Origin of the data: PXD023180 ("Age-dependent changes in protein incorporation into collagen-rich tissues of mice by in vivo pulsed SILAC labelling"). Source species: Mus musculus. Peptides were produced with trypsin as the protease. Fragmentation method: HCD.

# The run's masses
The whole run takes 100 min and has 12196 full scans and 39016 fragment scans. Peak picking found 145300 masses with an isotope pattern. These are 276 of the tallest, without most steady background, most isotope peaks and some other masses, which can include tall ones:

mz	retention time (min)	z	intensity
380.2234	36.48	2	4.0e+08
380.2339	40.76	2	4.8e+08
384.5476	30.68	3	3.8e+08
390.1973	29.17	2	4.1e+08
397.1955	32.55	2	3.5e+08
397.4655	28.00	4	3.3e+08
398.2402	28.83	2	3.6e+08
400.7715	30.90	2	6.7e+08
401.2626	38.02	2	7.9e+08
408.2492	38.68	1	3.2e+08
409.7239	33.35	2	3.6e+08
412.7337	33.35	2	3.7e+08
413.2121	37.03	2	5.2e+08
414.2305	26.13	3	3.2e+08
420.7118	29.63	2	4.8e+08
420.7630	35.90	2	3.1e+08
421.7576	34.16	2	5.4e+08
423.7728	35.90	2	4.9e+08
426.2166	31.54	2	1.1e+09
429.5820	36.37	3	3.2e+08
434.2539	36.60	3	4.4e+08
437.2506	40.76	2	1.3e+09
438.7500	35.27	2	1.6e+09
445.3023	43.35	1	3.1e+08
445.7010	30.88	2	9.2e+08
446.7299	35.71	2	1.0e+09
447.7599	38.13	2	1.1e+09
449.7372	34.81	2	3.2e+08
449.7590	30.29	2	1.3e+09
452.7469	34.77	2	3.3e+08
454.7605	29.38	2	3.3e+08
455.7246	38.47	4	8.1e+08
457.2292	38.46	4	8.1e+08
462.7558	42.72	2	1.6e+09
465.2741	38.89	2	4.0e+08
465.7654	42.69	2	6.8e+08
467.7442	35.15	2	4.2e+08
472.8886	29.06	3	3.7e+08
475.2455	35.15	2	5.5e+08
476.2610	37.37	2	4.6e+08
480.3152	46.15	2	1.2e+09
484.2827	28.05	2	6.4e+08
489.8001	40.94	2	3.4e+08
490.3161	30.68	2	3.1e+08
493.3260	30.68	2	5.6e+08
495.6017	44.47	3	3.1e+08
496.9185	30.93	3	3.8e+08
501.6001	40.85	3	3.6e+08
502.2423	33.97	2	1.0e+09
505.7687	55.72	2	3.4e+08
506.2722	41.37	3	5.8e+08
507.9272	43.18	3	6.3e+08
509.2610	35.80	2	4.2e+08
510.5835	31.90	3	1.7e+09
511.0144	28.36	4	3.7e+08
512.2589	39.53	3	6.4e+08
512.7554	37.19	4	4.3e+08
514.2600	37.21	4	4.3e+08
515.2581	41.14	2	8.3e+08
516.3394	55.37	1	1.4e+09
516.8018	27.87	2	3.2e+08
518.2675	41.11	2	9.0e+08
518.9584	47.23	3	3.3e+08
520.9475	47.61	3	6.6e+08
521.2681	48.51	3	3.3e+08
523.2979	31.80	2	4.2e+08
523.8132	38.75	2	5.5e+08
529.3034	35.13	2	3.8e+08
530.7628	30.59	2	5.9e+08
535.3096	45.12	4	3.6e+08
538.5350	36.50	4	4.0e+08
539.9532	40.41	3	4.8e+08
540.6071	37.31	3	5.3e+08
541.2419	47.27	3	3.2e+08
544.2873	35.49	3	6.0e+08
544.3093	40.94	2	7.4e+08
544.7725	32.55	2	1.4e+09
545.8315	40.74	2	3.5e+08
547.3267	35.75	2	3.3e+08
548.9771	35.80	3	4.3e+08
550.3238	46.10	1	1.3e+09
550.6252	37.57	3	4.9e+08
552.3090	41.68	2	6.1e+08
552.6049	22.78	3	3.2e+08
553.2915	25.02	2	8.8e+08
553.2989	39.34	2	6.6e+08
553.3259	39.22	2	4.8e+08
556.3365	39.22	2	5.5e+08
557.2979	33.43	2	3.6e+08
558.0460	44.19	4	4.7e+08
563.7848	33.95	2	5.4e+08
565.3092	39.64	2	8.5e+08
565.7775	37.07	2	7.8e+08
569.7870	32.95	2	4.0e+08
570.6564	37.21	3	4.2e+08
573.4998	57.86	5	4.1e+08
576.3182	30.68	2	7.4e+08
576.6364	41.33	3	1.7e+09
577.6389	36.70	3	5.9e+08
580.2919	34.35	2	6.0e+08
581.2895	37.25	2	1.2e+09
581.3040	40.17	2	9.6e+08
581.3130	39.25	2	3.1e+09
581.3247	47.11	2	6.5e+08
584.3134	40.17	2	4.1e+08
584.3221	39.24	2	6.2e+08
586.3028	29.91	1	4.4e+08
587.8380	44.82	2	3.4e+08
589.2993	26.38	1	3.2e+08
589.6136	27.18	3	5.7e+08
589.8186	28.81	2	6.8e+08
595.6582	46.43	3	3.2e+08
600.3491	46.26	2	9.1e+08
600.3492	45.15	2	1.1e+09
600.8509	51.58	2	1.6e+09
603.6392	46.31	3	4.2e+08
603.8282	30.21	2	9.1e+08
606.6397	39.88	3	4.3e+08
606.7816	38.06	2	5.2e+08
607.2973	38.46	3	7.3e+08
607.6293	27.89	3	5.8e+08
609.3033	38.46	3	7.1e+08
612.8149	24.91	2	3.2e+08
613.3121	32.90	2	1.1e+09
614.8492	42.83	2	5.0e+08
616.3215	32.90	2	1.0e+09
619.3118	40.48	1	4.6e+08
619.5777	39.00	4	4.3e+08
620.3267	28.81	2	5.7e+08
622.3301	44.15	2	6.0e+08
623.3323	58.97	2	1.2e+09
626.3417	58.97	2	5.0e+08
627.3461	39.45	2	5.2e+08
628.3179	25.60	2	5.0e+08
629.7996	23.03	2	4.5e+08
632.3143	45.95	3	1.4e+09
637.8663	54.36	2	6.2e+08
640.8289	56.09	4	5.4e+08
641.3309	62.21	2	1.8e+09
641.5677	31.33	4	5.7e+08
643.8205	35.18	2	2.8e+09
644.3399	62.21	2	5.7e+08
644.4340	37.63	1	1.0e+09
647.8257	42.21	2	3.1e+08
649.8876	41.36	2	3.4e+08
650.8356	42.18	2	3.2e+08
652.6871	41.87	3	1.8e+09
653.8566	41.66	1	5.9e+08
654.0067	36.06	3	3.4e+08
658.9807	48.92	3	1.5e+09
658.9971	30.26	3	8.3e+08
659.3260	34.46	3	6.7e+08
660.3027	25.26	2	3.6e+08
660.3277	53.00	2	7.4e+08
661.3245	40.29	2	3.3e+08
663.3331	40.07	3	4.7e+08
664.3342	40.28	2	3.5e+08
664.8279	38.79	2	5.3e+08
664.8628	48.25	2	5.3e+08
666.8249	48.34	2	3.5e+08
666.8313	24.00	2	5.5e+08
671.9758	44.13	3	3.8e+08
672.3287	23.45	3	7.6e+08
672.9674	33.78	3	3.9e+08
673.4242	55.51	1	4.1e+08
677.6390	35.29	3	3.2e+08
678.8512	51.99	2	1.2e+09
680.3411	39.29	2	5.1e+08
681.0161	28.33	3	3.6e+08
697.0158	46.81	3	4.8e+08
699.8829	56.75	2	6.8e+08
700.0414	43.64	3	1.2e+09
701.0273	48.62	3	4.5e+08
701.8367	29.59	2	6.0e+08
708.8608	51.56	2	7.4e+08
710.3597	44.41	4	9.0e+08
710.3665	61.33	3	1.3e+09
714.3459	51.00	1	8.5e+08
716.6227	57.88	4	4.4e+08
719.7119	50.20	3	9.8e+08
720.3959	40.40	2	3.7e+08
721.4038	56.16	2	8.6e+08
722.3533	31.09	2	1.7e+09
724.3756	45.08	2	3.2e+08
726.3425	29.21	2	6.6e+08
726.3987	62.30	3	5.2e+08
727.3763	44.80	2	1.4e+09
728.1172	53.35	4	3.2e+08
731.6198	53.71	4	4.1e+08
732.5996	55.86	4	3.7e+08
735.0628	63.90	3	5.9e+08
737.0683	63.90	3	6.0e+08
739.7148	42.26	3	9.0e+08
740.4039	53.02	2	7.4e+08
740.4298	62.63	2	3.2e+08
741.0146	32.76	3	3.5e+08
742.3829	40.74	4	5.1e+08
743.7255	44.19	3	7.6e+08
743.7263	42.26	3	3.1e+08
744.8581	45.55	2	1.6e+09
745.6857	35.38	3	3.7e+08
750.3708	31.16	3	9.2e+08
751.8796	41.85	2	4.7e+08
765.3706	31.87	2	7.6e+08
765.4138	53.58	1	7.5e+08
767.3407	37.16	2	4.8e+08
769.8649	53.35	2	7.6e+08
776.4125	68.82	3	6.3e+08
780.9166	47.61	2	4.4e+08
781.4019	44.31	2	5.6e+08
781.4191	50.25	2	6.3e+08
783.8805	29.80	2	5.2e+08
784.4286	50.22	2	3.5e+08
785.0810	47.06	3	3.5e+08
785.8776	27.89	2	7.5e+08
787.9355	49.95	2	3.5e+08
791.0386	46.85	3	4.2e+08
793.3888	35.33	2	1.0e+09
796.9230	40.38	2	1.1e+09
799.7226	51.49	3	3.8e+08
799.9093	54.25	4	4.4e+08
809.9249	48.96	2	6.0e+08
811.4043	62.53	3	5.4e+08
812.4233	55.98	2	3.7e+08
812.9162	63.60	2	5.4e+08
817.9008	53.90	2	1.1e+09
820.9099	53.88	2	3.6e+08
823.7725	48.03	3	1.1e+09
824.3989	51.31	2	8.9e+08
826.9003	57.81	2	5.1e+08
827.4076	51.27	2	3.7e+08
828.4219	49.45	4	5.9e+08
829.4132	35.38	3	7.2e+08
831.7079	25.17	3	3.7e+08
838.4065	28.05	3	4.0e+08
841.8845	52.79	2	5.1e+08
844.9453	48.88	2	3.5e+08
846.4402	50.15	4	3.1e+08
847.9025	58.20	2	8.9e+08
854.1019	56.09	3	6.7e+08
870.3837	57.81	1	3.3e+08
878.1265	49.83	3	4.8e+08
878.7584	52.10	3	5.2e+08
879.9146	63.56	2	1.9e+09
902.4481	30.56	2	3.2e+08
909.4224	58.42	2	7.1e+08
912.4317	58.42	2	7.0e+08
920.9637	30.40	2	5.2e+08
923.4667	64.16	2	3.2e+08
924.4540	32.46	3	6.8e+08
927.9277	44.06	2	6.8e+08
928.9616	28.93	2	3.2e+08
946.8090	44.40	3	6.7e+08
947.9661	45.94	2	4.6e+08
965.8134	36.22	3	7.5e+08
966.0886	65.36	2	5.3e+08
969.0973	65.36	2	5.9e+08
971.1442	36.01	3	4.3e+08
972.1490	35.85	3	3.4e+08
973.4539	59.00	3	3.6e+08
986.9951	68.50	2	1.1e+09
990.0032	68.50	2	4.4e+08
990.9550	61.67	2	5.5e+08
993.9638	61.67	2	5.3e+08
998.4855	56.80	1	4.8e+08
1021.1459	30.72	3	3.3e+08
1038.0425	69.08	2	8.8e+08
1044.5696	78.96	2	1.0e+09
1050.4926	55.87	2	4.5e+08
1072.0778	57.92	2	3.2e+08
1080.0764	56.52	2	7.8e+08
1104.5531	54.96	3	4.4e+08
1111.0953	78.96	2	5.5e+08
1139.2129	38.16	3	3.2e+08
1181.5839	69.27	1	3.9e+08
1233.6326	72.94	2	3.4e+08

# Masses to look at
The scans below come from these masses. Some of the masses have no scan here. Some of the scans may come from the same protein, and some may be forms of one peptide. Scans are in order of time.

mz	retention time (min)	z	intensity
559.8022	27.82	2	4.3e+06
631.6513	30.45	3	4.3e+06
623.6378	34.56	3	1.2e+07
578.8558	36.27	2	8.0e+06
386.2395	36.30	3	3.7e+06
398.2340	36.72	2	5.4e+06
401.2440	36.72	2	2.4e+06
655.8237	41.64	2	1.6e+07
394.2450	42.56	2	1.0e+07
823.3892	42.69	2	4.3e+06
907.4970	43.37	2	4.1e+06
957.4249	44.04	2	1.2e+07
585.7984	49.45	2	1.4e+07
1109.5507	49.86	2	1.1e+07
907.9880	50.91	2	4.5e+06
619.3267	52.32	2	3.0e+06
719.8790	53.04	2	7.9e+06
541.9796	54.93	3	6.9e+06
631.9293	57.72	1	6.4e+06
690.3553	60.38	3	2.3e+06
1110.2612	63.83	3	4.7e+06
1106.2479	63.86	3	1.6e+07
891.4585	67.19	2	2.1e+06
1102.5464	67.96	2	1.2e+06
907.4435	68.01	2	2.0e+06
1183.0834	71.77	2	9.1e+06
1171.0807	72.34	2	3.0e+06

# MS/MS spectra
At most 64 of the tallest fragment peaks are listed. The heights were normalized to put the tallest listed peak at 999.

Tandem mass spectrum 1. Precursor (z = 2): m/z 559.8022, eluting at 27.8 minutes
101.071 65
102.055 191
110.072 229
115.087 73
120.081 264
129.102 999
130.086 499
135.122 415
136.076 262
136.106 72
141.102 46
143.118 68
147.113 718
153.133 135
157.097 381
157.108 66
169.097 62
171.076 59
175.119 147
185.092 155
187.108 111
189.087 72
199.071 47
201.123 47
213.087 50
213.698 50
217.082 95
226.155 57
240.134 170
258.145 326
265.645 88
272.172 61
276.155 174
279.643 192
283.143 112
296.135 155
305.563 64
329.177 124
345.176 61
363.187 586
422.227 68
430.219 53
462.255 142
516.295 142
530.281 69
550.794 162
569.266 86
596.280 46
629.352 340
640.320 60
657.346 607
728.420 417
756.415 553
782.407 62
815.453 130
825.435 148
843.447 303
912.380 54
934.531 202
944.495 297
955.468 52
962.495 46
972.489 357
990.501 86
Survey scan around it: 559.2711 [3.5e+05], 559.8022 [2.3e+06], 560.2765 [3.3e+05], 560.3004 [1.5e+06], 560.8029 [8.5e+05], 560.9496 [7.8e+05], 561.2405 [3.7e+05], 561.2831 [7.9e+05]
Matched peaks:
ion	m/z
immonium Q	101.071
immonium E	102.055
y1-18	129.102
y1-17	130.086
y1	147.113
int. VS-18	169.097
int. VS	187.108
int. SE-28	189.087
int. SE-18	199.071
int. SE	217.082
y2-18	258.145
y2	276.155
b4^2	279.643
b5^2	329.177
y3-18	345.176
y3	363.187
b7^2	422.227
b3	430.219
y4	462.255
parent-18^2	550.794
a5	629.352
b5-17	640.320
b5	657.346
a6	728.420
b6	756.415
a7	815.453
b7-18	825.435
b7	843.447
a8	944.495
b8-17	955.468
y8	962.495
b8	972.489
Sequence: RSWQVVSEK, very strong
Source protein: Titin (Ttn, A2ASS6)

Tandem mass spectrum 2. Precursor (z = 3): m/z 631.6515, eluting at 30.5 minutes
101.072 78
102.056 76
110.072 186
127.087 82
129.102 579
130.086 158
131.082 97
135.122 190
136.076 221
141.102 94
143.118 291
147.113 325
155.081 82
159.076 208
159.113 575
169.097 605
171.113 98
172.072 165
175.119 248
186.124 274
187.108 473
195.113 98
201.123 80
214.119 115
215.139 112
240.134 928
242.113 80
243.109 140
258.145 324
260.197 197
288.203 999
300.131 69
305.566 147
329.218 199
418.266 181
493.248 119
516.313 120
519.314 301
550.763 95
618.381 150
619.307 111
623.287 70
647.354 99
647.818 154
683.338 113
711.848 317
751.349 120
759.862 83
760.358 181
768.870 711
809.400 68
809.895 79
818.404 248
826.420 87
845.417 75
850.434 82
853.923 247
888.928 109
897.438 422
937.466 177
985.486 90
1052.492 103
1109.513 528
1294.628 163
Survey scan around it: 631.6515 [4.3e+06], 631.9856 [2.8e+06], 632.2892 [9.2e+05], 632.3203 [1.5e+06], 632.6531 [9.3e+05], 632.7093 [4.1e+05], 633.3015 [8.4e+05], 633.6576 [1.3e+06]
Matched peaks:
ion	m/z
immonium E	102.056
y1-18	129.102
y1-17	130.086
int. SA-28	131.082
int. AV-28	143.118
y1	147.113
int. SA	159.076
a2	159.113
b2-18	169.097
int. AV	171.113
int. NG	172.072
int. GK	186.124
b2	187.108
y4-17^2	201.123
int. VN	214.119
int. TI	215.139
b3-18	240.134
int. NGA	243.109
b3	258.145
y2	260.197
int. NGAG	300.131
y4	418.266
y5	519.314
y6	618.381
y12^2	619.307
y13^2	647.818
y14^2	683.338
y15^2	711.848
y16-18^2	759.862
y16-17^2	760.358
y16^2	768.870
y17-18^2	809.400
y17-17^2	809.895
y17^2	818.404
y18-17^2	845.417
y8	850.434
y18^2	853.923
y19-17^2	888.928
y19^2	897.438
y9	937.466
y10	1052.492
y11	1109.513
y13	1294.628
Sequence: VSAVNGAGKGDSCEVTGTIK, very strong
Source protein: Titin (Ttn, A2ASS6)

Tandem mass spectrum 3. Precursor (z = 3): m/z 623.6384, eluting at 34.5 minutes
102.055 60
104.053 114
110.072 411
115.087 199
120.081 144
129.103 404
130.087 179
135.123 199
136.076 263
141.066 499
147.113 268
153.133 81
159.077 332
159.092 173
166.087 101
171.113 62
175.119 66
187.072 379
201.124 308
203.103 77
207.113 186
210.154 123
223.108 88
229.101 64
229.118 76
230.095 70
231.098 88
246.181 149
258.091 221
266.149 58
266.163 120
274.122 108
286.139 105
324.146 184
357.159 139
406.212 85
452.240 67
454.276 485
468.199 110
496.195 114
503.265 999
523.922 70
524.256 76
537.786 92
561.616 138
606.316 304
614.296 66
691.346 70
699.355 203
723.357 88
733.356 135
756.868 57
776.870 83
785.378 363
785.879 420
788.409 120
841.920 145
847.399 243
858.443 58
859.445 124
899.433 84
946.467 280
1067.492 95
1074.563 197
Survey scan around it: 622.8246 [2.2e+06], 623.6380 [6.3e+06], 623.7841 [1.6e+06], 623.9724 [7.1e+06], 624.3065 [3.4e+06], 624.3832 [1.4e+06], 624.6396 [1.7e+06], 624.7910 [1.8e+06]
Matched peaks:
ion	m/z
immonium E	102.055
immonium H	110.072
y1-18	129.103
y1-17	130.087
y1	147.113
a2	159.077
immonium W	159.092
int. LG	171.113
b2	187.072
int. DL-28	201.124
int. TE-28	203.103
int. DL	229.118
int. PC[Carbamidomethyl]-28	230.095
int. TE	231.098
y2	246.181
int. PC[Carbamidomethyl]	258.091
int. HK	266.163
int. DLG	286.139
int. WH	324.146
int. PC[Carbamidomethyl]V	357.159
y3	406.212
int. WHK	452.240
int. GDWH	496.195
y4	503.265
y13^3	523.922
y13^3+i	524.256
y9^2	537.786
y14^3	561.616
y10^2	606.316
y5-18	614.296
y11^2	699.355
y6	733.356
y12^2	756.868
y13-17^2	776.870
y13^2	785.378
y13^2+i	785.879
y14^2	841.920
y7	847.399
y15^2	899.433
y8	946.467
y9	1074.563
Sequence: ADLGDWHKVNTEPC[Carbamidomethyl]VK, very strong
Source protein: Titin (Ttn, A2ASS6)

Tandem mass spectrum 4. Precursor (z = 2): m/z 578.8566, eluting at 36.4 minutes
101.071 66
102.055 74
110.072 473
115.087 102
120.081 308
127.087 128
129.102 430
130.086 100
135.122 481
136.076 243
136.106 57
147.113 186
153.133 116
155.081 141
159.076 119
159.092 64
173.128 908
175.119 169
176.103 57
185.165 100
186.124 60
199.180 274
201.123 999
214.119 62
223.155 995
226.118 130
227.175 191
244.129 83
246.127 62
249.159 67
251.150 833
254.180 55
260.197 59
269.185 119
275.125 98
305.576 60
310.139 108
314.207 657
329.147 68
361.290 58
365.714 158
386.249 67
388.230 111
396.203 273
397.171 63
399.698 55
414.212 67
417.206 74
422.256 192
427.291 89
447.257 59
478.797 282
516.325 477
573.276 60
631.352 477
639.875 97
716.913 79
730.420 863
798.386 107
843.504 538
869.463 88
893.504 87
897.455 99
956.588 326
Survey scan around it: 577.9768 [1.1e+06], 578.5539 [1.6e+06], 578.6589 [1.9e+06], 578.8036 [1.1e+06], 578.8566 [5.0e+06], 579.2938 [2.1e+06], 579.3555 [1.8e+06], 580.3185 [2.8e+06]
Matched peaks:
ion	m/z
a2	173.128
y1	175.119
int. VN-28	186.124
int. LL-28	199.180
b2	201.123
int. VN	214.119
int. LL	227.175
int. DK	244.129
b3	314.207
y6^2	365.714
y3	388.230
y7^2	422.256
b4	427.291
y8^2	478.797
y4	516.325
y5	631.352
y6	730.420
y7	843.504
y8	956.588
Sequence: SLLIVDKVNR, very strong
Source protein: Titin (Ttn, A2ASS6)

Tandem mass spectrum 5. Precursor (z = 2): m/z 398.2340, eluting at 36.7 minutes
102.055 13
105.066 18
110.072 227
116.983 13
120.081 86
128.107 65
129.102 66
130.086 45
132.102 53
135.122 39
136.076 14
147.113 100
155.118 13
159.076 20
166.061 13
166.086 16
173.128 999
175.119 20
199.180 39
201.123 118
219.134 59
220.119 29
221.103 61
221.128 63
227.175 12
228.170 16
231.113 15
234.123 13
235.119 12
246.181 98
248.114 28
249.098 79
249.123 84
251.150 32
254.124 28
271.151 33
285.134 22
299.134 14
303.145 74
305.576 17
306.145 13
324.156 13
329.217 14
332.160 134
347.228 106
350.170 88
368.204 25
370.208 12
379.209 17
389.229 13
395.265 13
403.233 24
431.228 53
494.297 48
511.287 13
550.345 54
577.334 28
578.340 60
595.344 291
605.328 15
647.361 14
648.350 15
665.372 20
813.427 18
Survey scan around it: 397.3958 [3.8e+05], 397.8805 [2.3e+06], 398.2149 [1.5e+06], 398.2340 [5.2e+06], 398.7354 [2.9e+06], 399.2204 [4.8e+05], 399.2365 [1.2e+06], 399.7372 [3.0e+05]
Matched peaks:
ion	m/z
immonium F	120.081
y1-18	129.102
y1-17	130.086
y1	147.113
a2	173.128
b2	201.123
int. TF-28	221.128
y2-18	228.170
int. TF-18	231.113
y2	246.181
int. TF	249.123
y3-18	329.217
int. TFT-18	332.160
y3	347.228
int. TFT	350.170
parent-18^2	389.229
b4-18	431.228
y4	494.297
y5-18	577.334
y5	595.344
Sequence: SITFTVK, very strong
Source protein: Titin (Ttn, A2ASS6)

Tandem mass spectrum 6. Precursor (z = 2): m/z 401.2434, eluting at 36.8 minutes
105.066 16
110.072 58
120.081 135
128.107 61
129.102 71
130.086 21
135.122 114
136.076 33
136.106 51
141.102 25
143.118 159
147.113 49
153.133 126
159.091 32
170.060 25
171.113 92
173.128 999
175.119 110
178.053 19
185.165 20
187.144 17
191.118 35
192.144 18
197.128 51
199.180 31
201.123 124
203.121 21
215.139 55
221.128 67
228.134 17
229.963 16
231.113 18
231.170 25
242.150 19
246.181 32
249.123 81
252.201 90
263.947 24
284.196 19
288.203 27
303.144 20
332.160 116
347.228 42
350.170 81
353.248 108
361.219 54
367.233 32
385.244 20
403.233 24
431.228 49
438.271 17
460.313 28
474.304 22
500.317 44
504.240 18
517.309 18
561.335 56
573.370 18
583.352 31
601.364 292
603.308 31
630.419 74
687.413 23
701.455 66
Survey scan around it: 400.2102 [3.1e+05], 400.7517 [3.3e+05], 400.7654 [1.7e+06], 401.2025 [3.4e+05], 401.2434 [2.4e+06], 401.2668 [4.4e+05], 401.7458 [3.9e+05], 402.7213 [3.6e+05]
Compared with scan 5, the neutral mass is about 6.02 Da heavier. The peaks in common include scan 5's b2. Shifted by that mass: that scan's y1 to 153.133, y2 to 252.201, y3 to 353.248, y4 to 500.317, y5 to 601.364.
Matched peaks:
ion	m/z
immonium F	120.081
y1-18	135.122
y1-17	136.106
y1	153.133
a2	173.128
int. IT-28	187.144
int. IT-18	197.128
b2	201.123
int. IT	215.139
int. TF-28	221.128
int. TF-18	231.113
y4-17^2	242.150
int. TF	249.123
y2	252.201
int. TFT-18	332.160
int. TFT	350.170
y3	353.248
b4-18	431.228
y4	500.317
y5-18	583.352
y5	601.364
Sequence: SITFTVK[Label:13C(6)], very strong
Source protein: Titin (Ttn, A2ASS6)

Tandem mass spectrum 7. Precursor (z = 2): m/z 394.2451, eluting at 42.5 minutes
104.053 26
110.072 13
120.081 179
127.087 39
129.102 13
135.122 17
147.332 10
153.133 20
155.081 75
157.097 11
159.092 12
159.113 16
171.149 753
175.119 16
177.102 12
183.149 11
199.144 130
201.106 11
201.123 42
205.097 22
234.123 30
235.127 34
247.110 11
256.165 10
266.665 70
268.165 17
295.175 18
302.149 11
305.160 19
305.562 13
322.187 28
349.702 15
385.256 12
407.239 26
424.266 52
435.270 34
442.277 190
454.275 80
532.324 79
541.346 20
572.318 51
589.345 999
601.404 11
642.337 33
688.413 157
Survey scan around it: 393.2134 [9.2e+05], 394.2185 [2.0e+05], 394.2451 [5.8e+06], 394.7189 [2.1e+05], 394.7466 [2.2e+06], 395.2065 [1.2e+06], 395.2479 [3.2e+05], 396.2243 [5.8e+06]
Matched peaks:
ion	m/z
immonium F	120.081
int. GP-28	127.087
int. VG-28	129.102
int. GP	155.081
int. VG	157.097
a2	171.149
b2	199.144
b3	256.165
y4^2	266.665
int. GPI	268.165
y5^2	295.175
y2-17	305.160
y2	322.187
int. GPIR	424.266
y3	435.270
y4	532.324
y5-17	572.318
y5	589.345
y6	688.413
Sequence: VVGPIRF, very strong
Source protein: Titin (Ttn, A2ASS6)

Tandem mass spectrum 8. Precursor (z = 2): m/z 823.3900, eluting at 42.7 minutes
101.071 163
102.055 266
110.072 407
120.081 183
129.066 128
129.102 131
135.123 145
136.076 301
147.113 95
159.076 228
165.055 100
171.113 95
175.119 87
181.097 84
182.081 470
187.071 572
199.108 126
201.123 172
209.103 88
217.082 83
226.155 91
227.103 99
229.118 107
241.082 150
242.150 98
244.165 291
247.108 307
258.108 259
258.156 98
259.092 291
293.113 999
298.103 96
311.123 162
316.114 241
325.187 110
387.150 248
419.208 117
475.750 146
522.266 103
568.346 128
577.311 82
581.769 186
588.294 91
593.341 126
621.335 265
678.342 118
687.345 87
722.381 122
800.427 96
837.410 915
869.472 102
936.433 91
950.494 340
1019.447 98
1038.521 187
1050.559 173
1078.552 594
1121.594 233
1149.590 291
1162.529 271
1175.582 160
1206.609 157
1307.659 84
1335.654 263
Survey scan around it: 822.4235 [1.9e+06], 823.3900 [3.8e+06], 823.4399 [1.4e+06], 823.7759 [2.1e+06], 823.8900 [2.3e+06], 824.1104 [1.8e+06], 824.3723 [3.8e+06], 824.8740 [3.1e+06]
Matched peaks:
ion	m/z
immonium Q	101.071
immonium E	102.055
int. AG	129.066
immonium Y	136.076
int. GE-28	159.076
y1	182.081
int. GE	187.071
int. TV	201.123
int. TD	217.082
int. DL	229.118
int. EE-18	241.082
int. LQ	242.150
int. AGE	258.108
b2	258.156
int. EE	259.092
y2-18	293.113
int. GEE-18	298.103
y2	311.123
int. GEE	316.114
int. AGEE	387.150
b7^2	419.208
b8^2	475.750
b4	522.266
a5	593.341
b5	621.335
b6	722.381
b7	837.410
b8	950.494
a9	1050.559
b9	1078.552
a10	1121.594
b10	1149.590
b11	1206.609
a12	1307.659
b12	1335.654
Sequence: TRYTVTDLQAGEEY, very strong
Source protein: Titin (Ttn, A2ASS6)

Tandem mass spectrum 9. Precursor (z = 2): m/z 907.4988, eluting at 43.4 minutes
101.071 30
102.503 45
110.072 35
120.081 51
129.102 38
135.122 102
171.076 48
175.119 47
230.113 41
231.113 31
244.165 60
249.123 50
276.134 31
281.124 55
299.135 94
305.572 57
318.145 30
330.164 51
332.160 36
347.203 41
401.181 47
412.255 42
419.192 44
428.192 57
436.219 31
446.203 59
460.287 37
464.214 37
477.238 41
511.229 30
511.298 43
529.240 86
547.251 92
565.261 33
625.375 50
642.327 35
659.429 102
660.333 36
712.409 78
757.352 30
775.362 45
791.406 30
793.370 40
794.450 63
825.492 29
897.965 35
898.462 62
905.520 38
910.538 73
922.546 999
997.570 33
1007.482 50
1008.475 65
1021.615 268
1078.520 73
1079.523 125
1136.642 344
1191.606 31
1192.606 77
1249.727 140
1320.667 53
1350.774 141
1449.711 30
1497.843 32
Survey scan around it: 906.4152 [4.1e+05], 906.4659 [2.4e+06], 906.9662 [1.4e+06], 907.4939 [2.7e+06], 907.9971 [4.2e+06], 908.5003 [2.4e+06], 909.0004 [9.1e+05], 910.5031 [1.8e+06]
Matched peaks:
ion	m/z
a2	101.071
immonium F	120.081
y1-18	129.102
int. TF-18	231.113
y2	244.165
int. TF	249.123
b4-18	299.135
int. TID	330.164
y4	412.255
a5	436.219
b5-18	446.203
b5	464.214
int. FTID	477.238
int. PISGR	511.298
b6-18	547.251
b6	565.261
y6	625.375
b7-18	660.333
y7	712.409
b8-18	775.362
b8	793.370
y8	825.492
y9-17	905.520
y9	922.546
y10	1021.615
y11	1136.642
y12	1249.727
y13	1350.774
y14	1497.843
Sequence: AGSTFTIDVPISGRPAPK, strong
Source protein: Titin (Ttn, A2ASS6)

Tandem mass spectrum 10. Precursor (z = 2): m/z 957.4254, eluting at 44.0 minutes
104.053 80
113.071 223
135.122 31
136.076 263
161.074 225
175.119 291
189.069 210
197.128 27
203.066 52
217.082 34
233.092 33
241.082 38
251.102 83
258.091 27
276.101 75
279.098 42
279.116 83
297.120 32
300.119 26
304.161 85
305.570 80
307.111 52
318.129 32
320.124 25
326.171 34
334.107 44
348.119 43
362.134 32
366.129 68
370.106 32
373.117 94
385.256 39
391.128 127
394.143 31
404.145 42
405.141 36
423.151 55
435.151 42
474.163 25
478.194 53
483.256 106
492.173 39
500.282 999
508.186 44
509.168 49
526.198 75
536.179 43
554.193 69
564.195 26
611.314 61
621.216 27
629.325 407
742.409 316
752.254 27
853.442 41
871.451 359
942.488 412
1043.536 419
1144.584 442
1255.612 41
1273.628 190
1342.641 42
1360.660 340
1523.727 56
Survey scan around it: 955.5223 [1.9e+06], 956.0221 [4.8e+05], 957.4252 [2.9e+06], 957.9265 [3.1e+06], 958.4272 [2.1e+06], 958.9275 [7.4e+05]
Matched peaks:
ion	m/z
immonium M	104.053
immonium Y	136.076
a2	161.074
y1	175.119
b2	189.069
int. PV	197.128
int. SD	203.066
int. SE	217.082
int. YS-18	233.092
int. YS	251.102
b3-18	258.091
b3	276.101
int. DY	279.098
int. SET-18	300.119
y2	304.161
int. SET	318.129
int. EPV	326.171
int. MSD	334.107
int. SDY-18	348.119
int. SDY	366.129
b4-18	373.117
b4	391.128
y4-17	483.256
y4	500.282
a5	526.198
b5-18	536.179
b5	554.193
y5-18	611.314
y5	629.325
y6	742.409
b7-18	752.254
y7-18	853.442
y7	871.451
y8	942.488
y9	1043.536
y10	1144.584
y11-18	1255.612
y11	1273.628
y12-18	1342.641
y12	1360.660
y13	1523.727
Sequence: GMSDYSETTAEIEPVER, very strong
Source protein: Titin (Ttn, A2ASS6)

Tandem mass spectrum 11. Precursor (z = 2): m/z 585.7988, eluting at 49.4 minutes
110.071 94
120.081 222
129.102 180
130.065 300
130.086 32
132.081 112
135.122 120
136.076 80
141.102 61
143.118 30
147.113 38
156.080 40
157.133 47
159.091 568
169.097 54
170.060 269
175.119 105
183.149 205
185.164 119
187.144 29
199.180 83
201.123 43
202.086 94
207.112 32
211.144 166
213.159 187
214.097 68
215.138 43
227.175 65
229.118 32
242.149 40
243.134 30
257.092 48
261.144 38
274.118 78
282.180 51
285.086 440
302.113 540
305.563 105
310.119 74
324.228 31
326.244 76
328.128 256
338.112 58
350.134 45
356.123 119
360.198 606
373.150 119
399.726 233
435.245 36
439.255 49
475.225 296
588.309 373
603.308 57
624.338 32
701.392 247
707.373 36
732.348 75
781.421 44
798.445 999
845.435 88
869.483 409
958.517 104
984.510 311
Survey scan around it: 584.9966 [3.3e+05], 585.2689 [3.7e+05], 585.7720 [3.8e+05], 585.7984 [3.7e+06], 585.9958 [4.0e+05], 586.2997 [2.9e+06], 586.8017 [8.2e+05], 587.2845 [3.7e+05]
Matched peaks:
ion	m/z
int. AP-28	141.102
immonium W	159.091
int. AP	169.097
y1	175.119
int. PL-28	183.149
int. LL-28	199.180
int. LD-28	201.123
int. PL	211.144
int. LL	227.175
int. LD	229.118
a2	274.118
int. APL	282.180
b2	302.113
int. PLL	324.228
y4	360.198
b3	373.150
y8^2	399.726
y9^2	435.245
int. PLLD	439.255
y5	475.225
y6	588.309
y7	701.392
y8-17	781.421
y8	798.445
y9	869.483
y10	984.510
Sequence: WDAPLLDGGAR, very strong
Source protein: Titin (Ttn, A2ASS6)

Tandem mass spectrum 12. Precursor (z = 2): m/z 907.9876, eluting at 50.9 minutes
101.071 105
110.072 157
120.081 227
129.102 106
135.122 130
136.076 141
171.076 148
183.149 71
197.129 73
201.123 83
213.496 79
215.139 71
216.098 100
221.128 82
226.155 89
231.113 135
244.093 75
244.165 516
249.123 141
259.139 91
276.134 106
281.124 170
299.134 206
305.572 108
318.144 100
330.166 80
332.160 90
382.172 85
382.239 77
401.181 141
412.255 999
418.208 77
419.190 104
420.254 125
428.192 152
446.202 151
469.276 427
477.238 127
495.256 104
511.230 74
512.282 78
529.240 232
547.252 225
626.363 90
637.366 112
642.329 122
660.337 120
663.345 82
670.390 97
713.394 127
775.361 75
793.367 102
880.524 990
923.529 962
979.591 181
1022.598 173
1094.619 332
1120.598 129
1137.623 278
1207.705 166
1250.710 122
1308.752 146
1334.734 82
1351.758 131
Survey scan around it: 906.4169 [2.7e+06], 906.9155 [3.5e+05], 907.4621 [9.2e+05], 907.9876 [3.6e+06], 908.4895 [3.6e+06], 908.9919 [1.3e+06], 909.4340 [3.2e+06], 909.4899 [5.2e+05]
Against scan 9, this peptide measures about 0.98 Da heavier. Shared peaks include scan 9's b8, y2 and y4. Moved by the same mass: that scan's y6 to 626.363, y7 to 713.394, y9 to 923.529, y10 to 1022.598, y11 to 1137.623.
Matched peaks:
ion	m/z
a2	101.071
immonium F	120.081
y1-18	129.102
int. VP	197.129
int. IS	201.123
int. TI	215.139
b3	216.098
int. TF-28	221.128
y2-18	226.155
int. TF-18	231.113
y2	244.165
int. TF	249.123
b4-18	299.134
int. TID	330.166
y4	412.255
b5-18	446.202
int. PISGR[Deamidated]	512.282
b6-18	547.252
y6	626.363
b7-18	660.337
y7	713.394
b8-18	775.361
b8	793.367
y9	923.529
y10	1022.598
y11-17	1120.598
y11	1137.623
y12	1250.710
y13-17	1334.734
y13	1351.758
Sequence: AGSTFTIDVPISGR[Deamidated]PAPK, strong
Source protein: Titin (Ttn, A2ASS6)

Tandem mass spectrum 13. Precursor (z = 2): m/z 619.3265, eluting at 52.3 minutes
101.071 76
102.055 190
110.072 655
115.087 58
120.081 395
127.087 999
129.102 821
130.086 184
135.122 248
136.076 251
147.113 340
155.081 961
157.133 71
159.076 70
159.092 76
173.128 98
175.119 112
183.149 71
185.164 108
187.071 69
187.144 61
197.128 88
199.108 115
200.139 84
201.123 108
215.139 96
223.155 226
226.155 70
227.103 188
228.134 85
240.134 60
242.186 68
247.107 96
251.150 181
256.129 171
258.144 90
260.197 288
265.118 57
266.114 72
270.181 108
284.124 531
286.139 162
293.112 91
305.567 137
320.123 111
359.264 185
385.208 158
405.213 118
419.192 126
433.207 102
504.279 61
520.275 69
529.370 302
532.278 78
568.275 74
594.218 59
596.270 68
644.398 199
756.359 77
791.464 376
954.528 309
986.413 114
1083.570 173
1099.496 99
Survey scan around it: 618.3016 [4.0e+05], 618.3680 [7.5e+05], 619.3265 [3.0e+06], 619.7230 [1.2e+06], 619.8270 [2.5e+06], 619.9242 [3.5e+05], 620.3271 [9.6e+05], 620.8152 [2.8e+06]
Matched peaks:
ion	m/z
immonium E	102.055
immonium F	120.081
a2	127.087
y1-18	129.102
y1-17	130.086
immonium Y	136.076
y1	147.113
b2	155.081
int. PE-28	199.108
int. PE	227.103
y2-18	242.186
a3	256.129
y2	260.197
int. EY-28	265.118
b3-18	266.114
int. GLV	270.181
b3	284.124
int. DGL	286.139
int. EY	293.112
int. FDG	320.123
y3	359.264
int. DGLV	385.208
int. FDGL	433.207
y5	529.370
y6	644.398
y7	791.464
y8	954.528
y9	1083.570
Sequence: GPEYFDGLVIK, very strong
Source protein: Titin (Ttn, A2ASS6)

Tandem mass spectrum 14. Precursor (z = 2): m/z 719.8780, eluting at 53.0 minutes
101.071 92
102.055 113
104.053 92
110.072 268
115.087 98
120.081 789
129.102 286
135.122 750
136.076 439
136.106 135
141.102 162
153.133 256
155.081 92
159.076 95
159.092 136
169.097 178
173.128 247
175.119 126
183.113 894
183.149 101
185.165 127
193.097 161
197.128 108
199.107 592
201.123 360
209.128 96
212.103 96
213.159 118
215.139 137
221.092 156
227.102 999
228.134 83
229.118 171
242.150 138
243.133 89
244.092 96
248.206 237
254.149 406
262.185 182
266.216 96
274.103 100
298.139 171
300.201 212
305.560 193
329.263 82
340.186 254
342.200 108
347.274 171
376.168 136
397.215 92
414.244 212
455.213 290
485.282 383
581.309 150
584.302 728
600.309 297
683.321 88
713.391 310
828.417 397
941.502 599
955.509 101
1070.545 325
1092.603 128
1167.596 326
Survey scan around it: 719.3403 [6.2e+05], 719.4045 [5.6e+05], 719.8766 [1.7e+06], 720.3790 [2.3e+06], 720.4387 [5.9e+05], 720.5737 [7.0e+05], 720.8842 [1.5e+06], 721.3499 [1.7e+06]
Matched peaks:
ion	m/z
immonium E	102.055
immonium F	120.081
y1-18	135.122
y1-17	136.106
int. AP-28	141.102
y1	153.133
int. SA	159.076
int. AP	169.097
a2	173.128
b2-18	183.113
int. PE-28	199.107
b2	201.123
int. EL-28	215.139
int. PE	227.102
int. LD	229.118
int. EL	243.133
b3-18	254.149
int. APE	298.139
y2	300.201
int. PEL	340.186
int. LDI	342.200
y3-17	397.215
y3	414.244
int. PELD	455.213
y4	485.282
y10^2	584.302
y5	600.309
int. PELDID	683.321
y6	713.391
y7	828.417
y8	941.502
y9	1070.545
y10	1167.596
Sequence: LSAPELDIDANFK[Label:13C(6)], very strong
Source protein: Titin (Ttn, A2ASS6)

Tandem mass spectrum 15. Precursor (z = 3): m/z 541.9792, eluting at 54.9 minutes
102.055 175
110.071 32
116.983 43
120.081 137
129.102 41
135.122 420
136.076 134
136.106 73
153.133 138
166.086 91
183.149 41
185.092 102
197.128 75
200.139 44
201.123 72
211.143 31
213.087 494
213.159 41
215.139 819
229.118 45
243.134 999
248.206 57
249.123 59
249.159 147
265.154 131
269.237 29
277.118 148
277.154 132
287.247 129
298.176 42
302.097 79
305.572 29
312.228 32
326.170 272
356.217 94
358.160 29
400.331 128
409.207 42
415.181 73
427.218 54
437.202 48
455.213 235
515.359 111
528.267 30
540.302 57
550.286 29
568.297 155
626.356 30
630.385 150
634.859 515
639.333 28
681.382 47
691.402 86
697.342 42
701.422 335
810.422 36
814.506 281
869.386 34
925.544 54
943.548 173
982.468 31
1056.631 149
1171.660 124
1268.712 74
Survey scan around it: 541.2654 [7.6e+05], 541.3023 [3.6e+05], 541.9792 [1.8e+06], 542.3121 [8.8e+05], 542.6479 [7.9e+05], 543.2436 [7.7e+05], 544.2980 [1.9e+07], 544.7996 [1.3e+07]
Matched peaks:
ion	m/z
immonium E	102.055
y1-18	135.122
y1-17	136.106
y1	153.133
int. IP-28	183.149
int. PD-28	185.092
int. DL-28	201.123
int. IP	211.143
int. PD	213.087
a2	215.139
int. DL	229.118
b2	243.134
int. LK[Label:13C(6)]	248.206
y2-18	269.237
y2	287.247
int. ADD	302.097
int. IPD	326.170
b3	356.217
int. DLE	358.160
y3	400.331
int. LADD	415.181
int. EIPD	455.213
y4	515.359
a5	540.302
b5-18	550.286
b5	568.297
y5	630.385
y11^2	634.859
int. PDLELA	639.333
b6	681.382
y12^2	691.402
y6	701.422
b7	810.422
y7	814.506
y8-18	925.544
y8	943.548
y9	1056.631
y10	1171.660
y11	1268.712
Sequence: LEIPDLELADDLK[Label:13C(6)]K[Label:13C(6)], very strong
Source protein: Titin (Ttn, A2ASS6)

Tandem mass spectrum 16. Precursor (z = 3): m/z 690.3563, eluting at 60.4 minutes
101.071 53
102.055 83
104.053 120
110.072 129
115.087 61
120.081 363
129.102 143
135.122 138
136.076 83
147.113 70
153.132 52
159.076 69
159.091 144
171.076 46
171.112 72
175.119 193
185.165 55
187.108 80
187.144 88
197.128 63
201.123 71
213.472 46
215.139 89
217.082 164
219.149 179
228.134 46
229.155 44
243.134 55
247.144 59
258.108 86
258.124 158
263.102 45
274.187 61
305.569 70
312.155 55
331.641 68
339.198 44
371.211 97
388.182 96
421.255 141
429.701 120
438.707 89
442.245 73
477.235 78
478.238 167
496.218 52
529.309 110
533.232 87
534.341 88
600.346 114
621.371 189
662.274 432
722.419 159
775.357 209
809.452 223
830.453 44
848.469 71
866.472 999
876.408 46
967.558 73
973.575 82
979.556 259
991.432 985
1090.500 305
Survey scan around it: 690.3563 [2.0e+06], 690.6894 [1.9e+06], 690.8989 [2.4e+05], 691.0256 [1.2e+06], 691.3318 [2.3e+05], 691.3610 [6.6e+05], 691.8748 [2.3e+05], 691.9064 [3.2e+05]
Matched peaks:
ion	m/z
immonium E	102.055
immonium M	104.053
immonium F	120.081
int. LG	171.112
y1	175.119
int. IT-28	187.144
int. IT-18	197.128
int. SL	201.123
int. IT	215.139
int. TD	217.082
int. FV-28	219.149
int. EI	243.134
int. FV	247.144
y2	274.187
b5^2	331.641
b6^2	388.182
y3	421.255
b7-18^2	429.701
b7^2	438.707
b8^2	496.218
b4	533.232
y4	534.341
y5	621.371
b5	662.274
y6	722.419
b6	775.357
y7	809.452
y8-18	848.469
y8	866.472
b7	876.408
y9	979.556
b8	991.432
b9	1090.500
Sequence: RMNMEITDVLGSTSLFVR, very strong
Source protein: Titin (Ttn, A2ASS6)

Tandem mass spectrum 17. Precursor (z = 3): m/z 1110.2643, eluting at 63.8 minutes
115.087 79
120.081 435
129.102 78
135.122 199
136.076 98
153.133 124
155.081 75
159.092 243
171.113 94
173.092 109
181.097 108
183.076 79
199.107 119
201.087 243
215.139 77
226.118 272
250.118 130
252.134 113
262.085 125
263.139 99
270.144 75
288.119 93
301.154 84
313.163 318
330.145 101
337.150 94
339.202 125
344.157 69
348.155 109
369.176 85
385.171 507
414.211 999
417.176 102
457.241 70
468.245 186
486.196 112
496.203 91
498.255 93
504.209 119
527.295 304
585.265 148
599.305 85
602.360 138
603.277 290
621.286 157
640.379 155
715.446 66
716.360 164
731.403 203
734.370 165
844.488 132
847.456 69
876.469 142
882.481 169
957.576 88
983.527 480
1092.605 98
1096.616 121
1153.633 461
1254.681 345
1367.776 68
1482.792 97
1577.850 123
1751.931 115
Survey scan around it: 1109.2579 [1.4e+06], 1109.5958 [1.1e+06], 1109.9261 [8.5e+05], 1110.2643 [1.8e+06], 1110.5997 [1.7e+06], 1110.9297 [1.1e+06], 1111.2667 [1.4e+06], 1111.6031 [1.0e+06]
Matched peaks:
ion	m/z
immonium F	120.081
y1-18	135.122
y1	153.133
int. GI	171.113
a2	173.092
int. PT-18	181.097
b2-18	183.076
int. PT	199.107
b2	201.087
int. LT	215.139
int. PQ	226.118
int. PTA-18	252.134
int. TC[Carbamidomethyl]	262.085
int. PTA	270.144
int. TAD	288.119
y2	313.163
b3-18	330.145
int. PQI	339.202
int. TNQ	344.157
b3	348.155
int. PTAD	385.171
y3	414.211
b4-18	417.176
int. ITNQ	457.241
int. EPQI	468.245
int. PTADL	498.255
b5-18	504.209
y4	527.295
int. PTADLT	599.305
b6-18	603.277
b6	621.286
y5	640.379
b7-18	716.360
b7	734.370
b8	847.456
y16^2	876.469
y7	882.481
y8	983.527
b10-18	1092.605
y9	1096.616
y10	1153.633
y11	1254.681
y12	1367.776
y13	1482.792
b14	1577.850
y16	1751.931
Sequence: EAFSSVIIK[Label:13C(6)]EPQIEPTADLTGITNQLITC[Carbamidomethyl]K[Label:13C(6)], very strong
Source protein: Titin (Ttn, A2ASS6)

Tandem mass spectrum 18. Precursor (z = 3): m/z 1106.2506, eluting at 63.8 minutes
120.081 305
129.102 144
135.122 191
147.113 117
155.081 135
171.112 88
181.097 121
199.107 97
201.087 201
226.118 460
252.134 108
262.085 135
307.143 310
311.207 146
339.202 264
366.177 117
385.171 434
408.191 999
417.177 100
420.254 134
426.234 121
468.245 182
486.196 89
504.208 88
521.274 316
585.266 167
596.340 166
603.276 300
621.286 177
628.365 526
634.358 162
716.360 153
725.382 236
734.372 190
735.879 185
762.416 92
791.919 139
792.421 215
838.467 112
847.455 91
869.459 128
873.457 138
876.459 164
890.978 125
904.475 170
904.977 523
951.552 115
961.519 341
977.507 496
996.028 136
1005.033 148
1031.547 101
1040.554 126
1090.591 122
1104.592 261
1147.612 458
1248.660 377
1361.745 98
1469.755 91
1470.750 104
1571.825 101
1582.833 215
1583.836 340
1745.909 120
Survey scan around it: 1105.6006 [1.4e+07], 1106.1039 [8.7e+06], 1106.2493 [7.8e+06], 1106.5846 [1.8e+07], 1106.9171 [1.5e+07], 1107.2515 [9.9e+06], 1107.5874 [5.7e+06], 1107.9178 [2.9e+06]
Compared with scan 17, the neutral mass is about 12.04 Da lighter. Shared peaks include that scan's b2, b6, b7 and b8.
Matched peaks:
ion	m/z
immonium F	120.081
y1-18	129.102
y1	147.113
int. GI	171.112
int. PT-18	181.097
int. PT	199.107
b2	201.087
int. PQ	226.118
y4-18^2	252.134
int. TC[Carbamidomethyl]	262.085
y2	307.143
int. PQI	339.202
int. PTAD	385.171
y3	408.191
b4-18	417.177
int. EPQI	468.245
b5-18	504.208
y4	521.274
b6-18	603.276
b6	621.286
y5	634.358
b7-18	716.360
b7	734.372
y6	762.416
b8	847.455
y16^2	873.457
y7	876.459
y8	977.507
y9	1090.591
b10	1104.592
y10	1147.612
y11	1248.660
y12	1361.745
b14	1571.825
y16	1745.909
Sequence: EAFSSVIIKEPQIEPTADLTGITNQLITC[Carbamidomethyl]K, very strong
Source protein: Titin (Ttn, A2ASS6)

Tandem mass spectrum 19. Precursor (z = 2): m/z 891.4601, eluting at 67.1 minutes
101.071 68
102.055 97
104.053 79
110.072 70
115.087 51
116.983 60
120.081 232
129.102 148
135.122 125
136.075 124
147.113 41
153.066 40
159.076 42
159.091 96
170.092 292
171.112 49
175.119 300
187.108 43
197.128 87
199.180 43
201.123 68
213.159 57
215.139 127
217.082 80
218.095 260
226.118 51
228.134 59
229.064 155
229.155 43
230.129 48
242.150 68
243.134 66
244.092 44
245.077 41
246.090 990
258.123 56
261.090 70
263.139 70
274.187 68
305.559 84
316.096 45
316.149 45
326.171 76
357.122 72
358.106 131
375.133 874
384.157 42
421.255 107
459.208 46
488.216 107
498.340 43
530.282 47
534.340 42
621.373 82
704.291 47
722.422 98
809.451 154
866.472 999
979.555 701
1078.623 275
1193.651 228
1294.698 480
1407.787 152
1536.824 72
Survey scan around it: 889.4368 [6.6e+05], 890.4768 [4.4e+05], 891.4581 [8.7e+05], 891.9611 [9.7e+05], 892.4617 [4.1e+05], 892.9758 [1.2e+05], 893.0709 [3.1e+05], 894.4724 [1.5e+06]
Compared with scan 16, the neutral mass is about 287.14 Da lighter. Recurring here: scan 16's y2, y3, y4, y5, y6, y7, y8 and y9. Moved by the same mass: that scan's b4 to 246.090 (b2 here), b5 to 375.133 (b3 here), b6 to 488.216 (b4 here), b8 to 704.291 (b6 here).
Matched peaks:
ion	m/z
immonium E	102.055
immonium M	104.053
immonium F	120.081
int. LG	171.112
y1	175.119
int. IT-18	197.128
int. SL	201.123
int. VL	213.159
int. IT	215.139
int. TD	217.082
a2	218.095
b2-17	229.064
int. EI	243.134
b2	246.090
int. ME	261.090
y2	274.187
int. TDV	316.149
b3-18	357.122
b3-17	358.106
b3	375.133
y3	421.255
int. EITD	459.208
b4	488.216
y4	534.340
y5	621.373
b6	704.291
y6	722.422
y7	809.451
y8	866.472
y9	979.555
y10	1078.623
y11	1193.651
y12	1294.698
y13	1407.787
y14	1536.824
Sequence: NMEITDVLGSTSLFVR, very strong
Source protein: Titin (Ttn, A2ASS6)

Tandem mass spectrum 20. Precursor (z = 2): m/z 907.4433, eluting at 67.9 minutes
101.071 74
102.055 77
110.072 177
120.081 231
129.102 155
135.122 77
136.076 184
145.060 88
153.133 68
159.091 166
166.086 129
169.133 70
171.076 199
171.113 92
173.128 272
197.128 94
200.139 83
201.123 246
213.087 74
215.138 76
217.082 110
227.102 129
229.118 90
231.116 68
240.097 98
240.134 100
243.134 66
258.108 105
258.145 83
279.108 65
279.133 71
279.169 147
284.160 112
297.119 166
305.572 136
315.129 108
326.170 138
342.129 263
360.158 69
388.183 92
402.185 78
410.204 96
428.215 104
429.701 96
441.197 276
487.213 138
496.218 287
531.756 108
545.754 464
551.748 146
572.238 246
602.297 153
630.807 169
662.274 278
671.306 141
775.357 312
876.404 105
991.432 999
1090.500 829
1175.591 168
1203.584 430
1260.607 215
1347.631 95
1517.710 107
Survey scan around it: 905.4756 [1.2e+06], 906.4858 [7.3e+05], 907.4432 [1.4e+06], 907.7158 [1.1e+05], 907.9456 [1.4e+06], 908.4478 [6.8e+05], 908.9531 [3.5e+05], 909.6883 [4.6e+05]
Relative to scan 16, this peptide measures about 255.18 Da lighter. Shared peaks include scan 16's b5, b6, b7, b8, b8^2 and b9. Moved by the same mass: that scan's y3 to 166.086 (y1 here), y4 to 279.169 (y2 here).
Matched peaks:
ion	m/z
immonium E	102.055
immonium F	120.081
int. GS	145.060
y1	166.086
int. LG	171.113
int. SL-28	173.128
int. IT-18	197.128
int. SL	201.123
int. IT	215.138
int. TD	217.082
int. LGS-18	240.134
int. EI	243.134
int. LGS	258.145
y2	279.169
b8-18^2	487.213
b8^2	496.218
b9^2	545.754
b10^2	602.297
b11^2	630.807
b5	662.274
b6	775.357
b7	876.404
b8	991.432
b9	1090.500
a10	1175.591
b10	1203.584
b11	1260.607
b12	1347.631
b14-18	1517.710
Sequence: RMNMEITDVLGSTSLF, very strong
Source protein: Titin (Ttn, A2ASS6)

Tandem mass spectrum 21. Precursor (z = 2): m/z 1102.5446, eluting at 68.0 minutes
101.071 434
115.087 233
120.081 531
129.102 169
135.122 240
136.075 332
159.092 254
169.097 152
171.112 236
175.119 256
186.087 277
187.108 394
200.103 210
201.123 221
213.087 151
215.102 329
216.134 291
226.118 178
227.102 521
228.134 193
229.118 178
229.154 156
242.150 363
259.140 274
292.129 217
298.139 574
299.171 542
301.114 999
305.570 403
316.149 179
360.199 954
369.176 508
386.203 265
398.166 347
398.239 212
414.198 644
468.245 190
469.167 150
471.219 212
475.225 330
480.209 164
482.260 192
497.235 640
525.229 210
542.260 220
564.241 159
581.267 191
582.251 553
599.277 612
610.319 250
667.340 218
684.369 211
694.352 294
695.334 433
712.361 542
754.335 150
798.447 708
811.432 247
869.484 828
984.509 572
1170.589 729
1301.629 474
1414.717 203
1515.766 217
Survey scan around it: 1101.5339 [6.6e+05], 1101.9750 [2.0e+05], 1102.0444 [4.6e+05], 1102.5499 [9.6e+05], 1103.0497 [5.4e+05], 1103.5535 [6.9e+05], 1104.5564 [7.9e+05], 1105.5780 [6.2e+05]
Matched peaks:
ion	m/z
immonium W	159.092
y1	175.119
int. GGA	186.087
a2	187.108
b2	215.102
b3-18	298.139
int. DGGA	301.114
b3	316.149
y4	360.199
y5	475.225
b6-17	599.277
y7-17	684.369
y8	798.447
y9	869.484
y10	984.509
y11	1170.589
y12	1301.629
y13	1414.717
y14	1515.766
Sequence: DVTRGSATLMWDAPLLDGGAR as its M+2 isotope, strong
Source protein: Titin (Ttn, A2ASS6)

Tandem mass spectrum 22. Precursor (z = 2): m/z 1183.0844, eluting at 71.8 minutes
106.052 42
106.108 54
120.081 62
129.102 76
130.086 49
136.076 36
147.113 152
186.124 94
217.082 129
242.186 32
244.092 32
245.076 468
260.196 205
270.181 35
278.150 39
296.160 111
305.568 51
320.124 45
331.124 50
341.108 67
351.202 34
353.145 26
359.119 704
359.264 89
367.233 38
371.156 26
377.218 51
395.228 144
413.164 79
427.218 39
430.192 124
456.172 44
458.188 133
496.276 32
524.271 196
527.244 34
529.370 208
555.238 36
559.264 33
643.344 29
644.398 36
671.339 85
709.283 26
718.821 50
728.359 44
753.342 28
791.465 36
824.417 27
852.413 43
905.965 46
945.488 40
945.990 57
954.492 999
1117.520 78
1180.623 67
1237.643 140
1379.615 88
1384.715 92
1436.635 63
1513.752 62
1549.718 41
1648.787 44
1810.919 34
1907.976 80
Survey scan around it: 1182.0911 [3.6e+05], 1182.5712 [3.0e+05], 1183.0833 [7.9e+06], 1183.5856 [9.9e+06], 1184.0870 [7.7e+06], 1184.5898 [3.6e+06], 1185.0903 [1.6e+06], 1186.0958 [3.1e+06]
Relative to scan 13, the neutral mass is about 1127.52 Da heavier. Shared peaks include that scan's y1, y2, y3, y5, y6 and y7.
Matched peaks:
ion	m/z
immonium F	120.081
y1-18	129.102
y1-17	130.086
immonium Y	136.076
y1	147.113
a2	217.082
y2-18	242.186
int. EN	244.092
b2	245.076
y2	260.196
int. GLV	270.181
int. PPT-18	278.150
int. PPT	296.160
int. FDG	320.124
a3	331.124
b3-18	341.108
b3	359.119
y3	359.264
int. VPPT	395.228
int. PTVE	427.218
a4	430.192
b4	458.188
int. PPTVE	524.271
a5	527.244
y5	529.370
b5	555.238
y6	644.398
int. PPTVEF	671.339
int. PEYFDG	709.283
b7	753.342
y7	791.465
a8	824.417
b8	852.413
y16^2	905.965
y17-18^2	945.488
y17-18^2+i	945.990
y17^2	954.492
y10	1180.623
y11	1237.643
y12	1384.715
y13	1513.752
y16	1810.919
y17	1907.976
Sequence: DENVPPTVEFGPEYFDGLVIK, very strong
Source protein: Titin (Ttn, A2ASS6)

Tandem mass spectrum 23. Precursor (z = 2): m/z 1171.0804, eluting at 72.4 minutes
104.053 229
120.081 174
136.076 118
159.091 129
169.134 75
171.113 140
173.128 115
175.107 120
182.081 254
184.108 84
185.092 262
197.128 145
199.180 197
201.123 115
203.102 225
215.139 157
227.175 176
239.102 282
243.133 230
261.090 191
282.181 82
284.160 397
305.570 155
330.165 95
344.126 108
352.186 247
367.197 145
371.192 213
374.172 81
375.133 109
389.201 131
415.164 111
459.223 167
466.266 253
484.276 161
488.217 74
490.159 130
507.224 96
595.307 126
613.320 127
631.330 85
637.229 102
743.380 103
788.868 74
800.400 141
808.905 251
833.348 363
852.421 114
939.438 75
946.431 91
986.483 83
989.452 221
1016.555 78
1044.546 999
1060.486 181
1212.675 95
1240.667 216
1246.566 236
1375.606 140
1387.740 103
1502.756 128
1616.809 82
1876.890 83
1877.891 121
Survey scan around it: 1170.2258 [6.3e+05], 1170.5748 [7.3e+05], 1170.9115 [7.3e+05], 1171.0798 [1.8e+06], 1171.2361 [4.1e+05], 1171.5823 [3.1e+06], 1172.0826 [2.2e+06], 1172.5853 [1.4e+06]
Matched peaks:
ion	m/z
immonium M	104.053
immonium F	120.081
immonium Y	136.076
immonium W	159.091
int. PV-28	169.134
int. IG	171.113
int. TV-28	173.128
a2	175.107
y1	182.081
b2-18	185.092
int. PV	197.128
int. II-28	199.180
int. TV	201.123
b2	203.102
int. LE-28	215.139
int. II	227.175
y2	239.102
int. LE	243.133
int. ME	261.090
b3-18	284.160
int. SLE	330.165
y3	352.186
b4-18	371.192
int. MEI	374.172
int. GGME	375.133
b4	389.201
int. PVFD	459.223
b5-18	484.276
b6-18	613.320
b6	631.330
b15-17^2	800.400
b15^2	808.905
b18-18^2	986.483
a9	1016.555
b9	1044.546
a11	1212.675
b11	1240.667
b12	1387.740
b13	1502.756
b15	1616.809
b17	1876.890
b17+i	1877.891
Sequence: TTVSLEWARPVFDGGMEIIGY, very strong
Source protein: Titin (Ttn, A2ASS6)

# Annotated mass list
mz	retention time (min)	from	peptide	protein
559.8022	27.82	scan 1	RSWQVVSEK	Ttn
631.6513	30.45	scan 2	VSAVNGAGKGDSCEVTGTIK	Ttn
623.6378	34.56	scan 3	ADLGDWHKVNTEPC[Carbamidomethyl]VK	Ttn
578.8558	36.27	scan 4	SLLIVDKVNR	Ttn
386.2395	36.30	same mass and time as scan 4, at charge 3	SLLIVDKVNR	Ttn
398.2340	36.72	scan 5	SITFTVK	Ttn
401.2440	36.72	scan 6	SITFTVK[Label:13C(6)]	Ttn
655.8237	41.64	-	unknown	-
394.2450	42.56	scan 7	VVGPIRF	Ttn
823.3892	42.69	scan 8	TRYTVTDLQAGEEY	Ttn
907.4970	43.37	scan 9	AGSTFTIDVPISGRPAPK	Ttn
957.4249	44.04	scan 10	GMSDYSETTAEIEPVER	Ttn
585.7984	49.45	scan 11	WDAPLLDGGAR	Ttn
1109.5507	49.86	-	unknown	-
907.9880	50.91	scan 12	AGSTFTIDVPISGR[Deamidated]PAPK	Ttn
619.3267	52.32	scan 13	GPEYFDGLVIK	Ttn
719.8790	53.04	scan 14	LSAPELDIDANFK[Label:13C(6)]	Ttn
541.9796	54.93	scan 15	LEIPDLELADDLK[Label:13C(6)]K[Label:13C(6)]	Ttn
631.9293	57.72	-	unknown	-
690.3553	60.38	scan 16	RMNMEITDVLGSTSLFVR	Ttn
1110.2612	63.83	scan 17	EAFSSVIIK[Label:13C(6)]EPQIEPTADLTGITNQLITC[Carbamidomethyl]K[Label:13C(6)]	Ttn
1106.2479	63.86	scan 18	EAFSSVIIKEPQIEPTADLTGITNQLITC[Carbamidomethyl]K	Ttn
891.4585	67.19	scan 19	NMEITDVLGSTSLFVR	Ttn
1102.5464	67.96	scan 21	DVTRGSATLMWDAPLLDGGAR as its M+2 isotope	Ttn
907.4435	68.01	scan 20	RMNMEITDVLGSTSLF	Ttn
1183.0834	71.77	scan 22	DENVPPTVEFGPEYFDGLVIK	Ttn
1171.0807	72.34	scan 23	TTVSLEWARPVFDGGMEIIGY	Ttn

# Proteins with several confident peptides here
- Scans 1, 2, 3, 4, 5, 6, 7, 8, 9, 10, 11, 12, 13, 14, 15, 16, 17, 18, 19, 20, 21, 22 and 23: 20 peptides of Titin (Ttn, A2ASS6). These scans cover residues 29740-29760, 29791-29808, 29844-29850, 30057-30077, 30084-30113, 30117-30136, 30141-30153, 30227-30233, 30248-30268, 30282-30290, 30420-30467, 31213-31243 and 31289-31298 of its 35213 residues.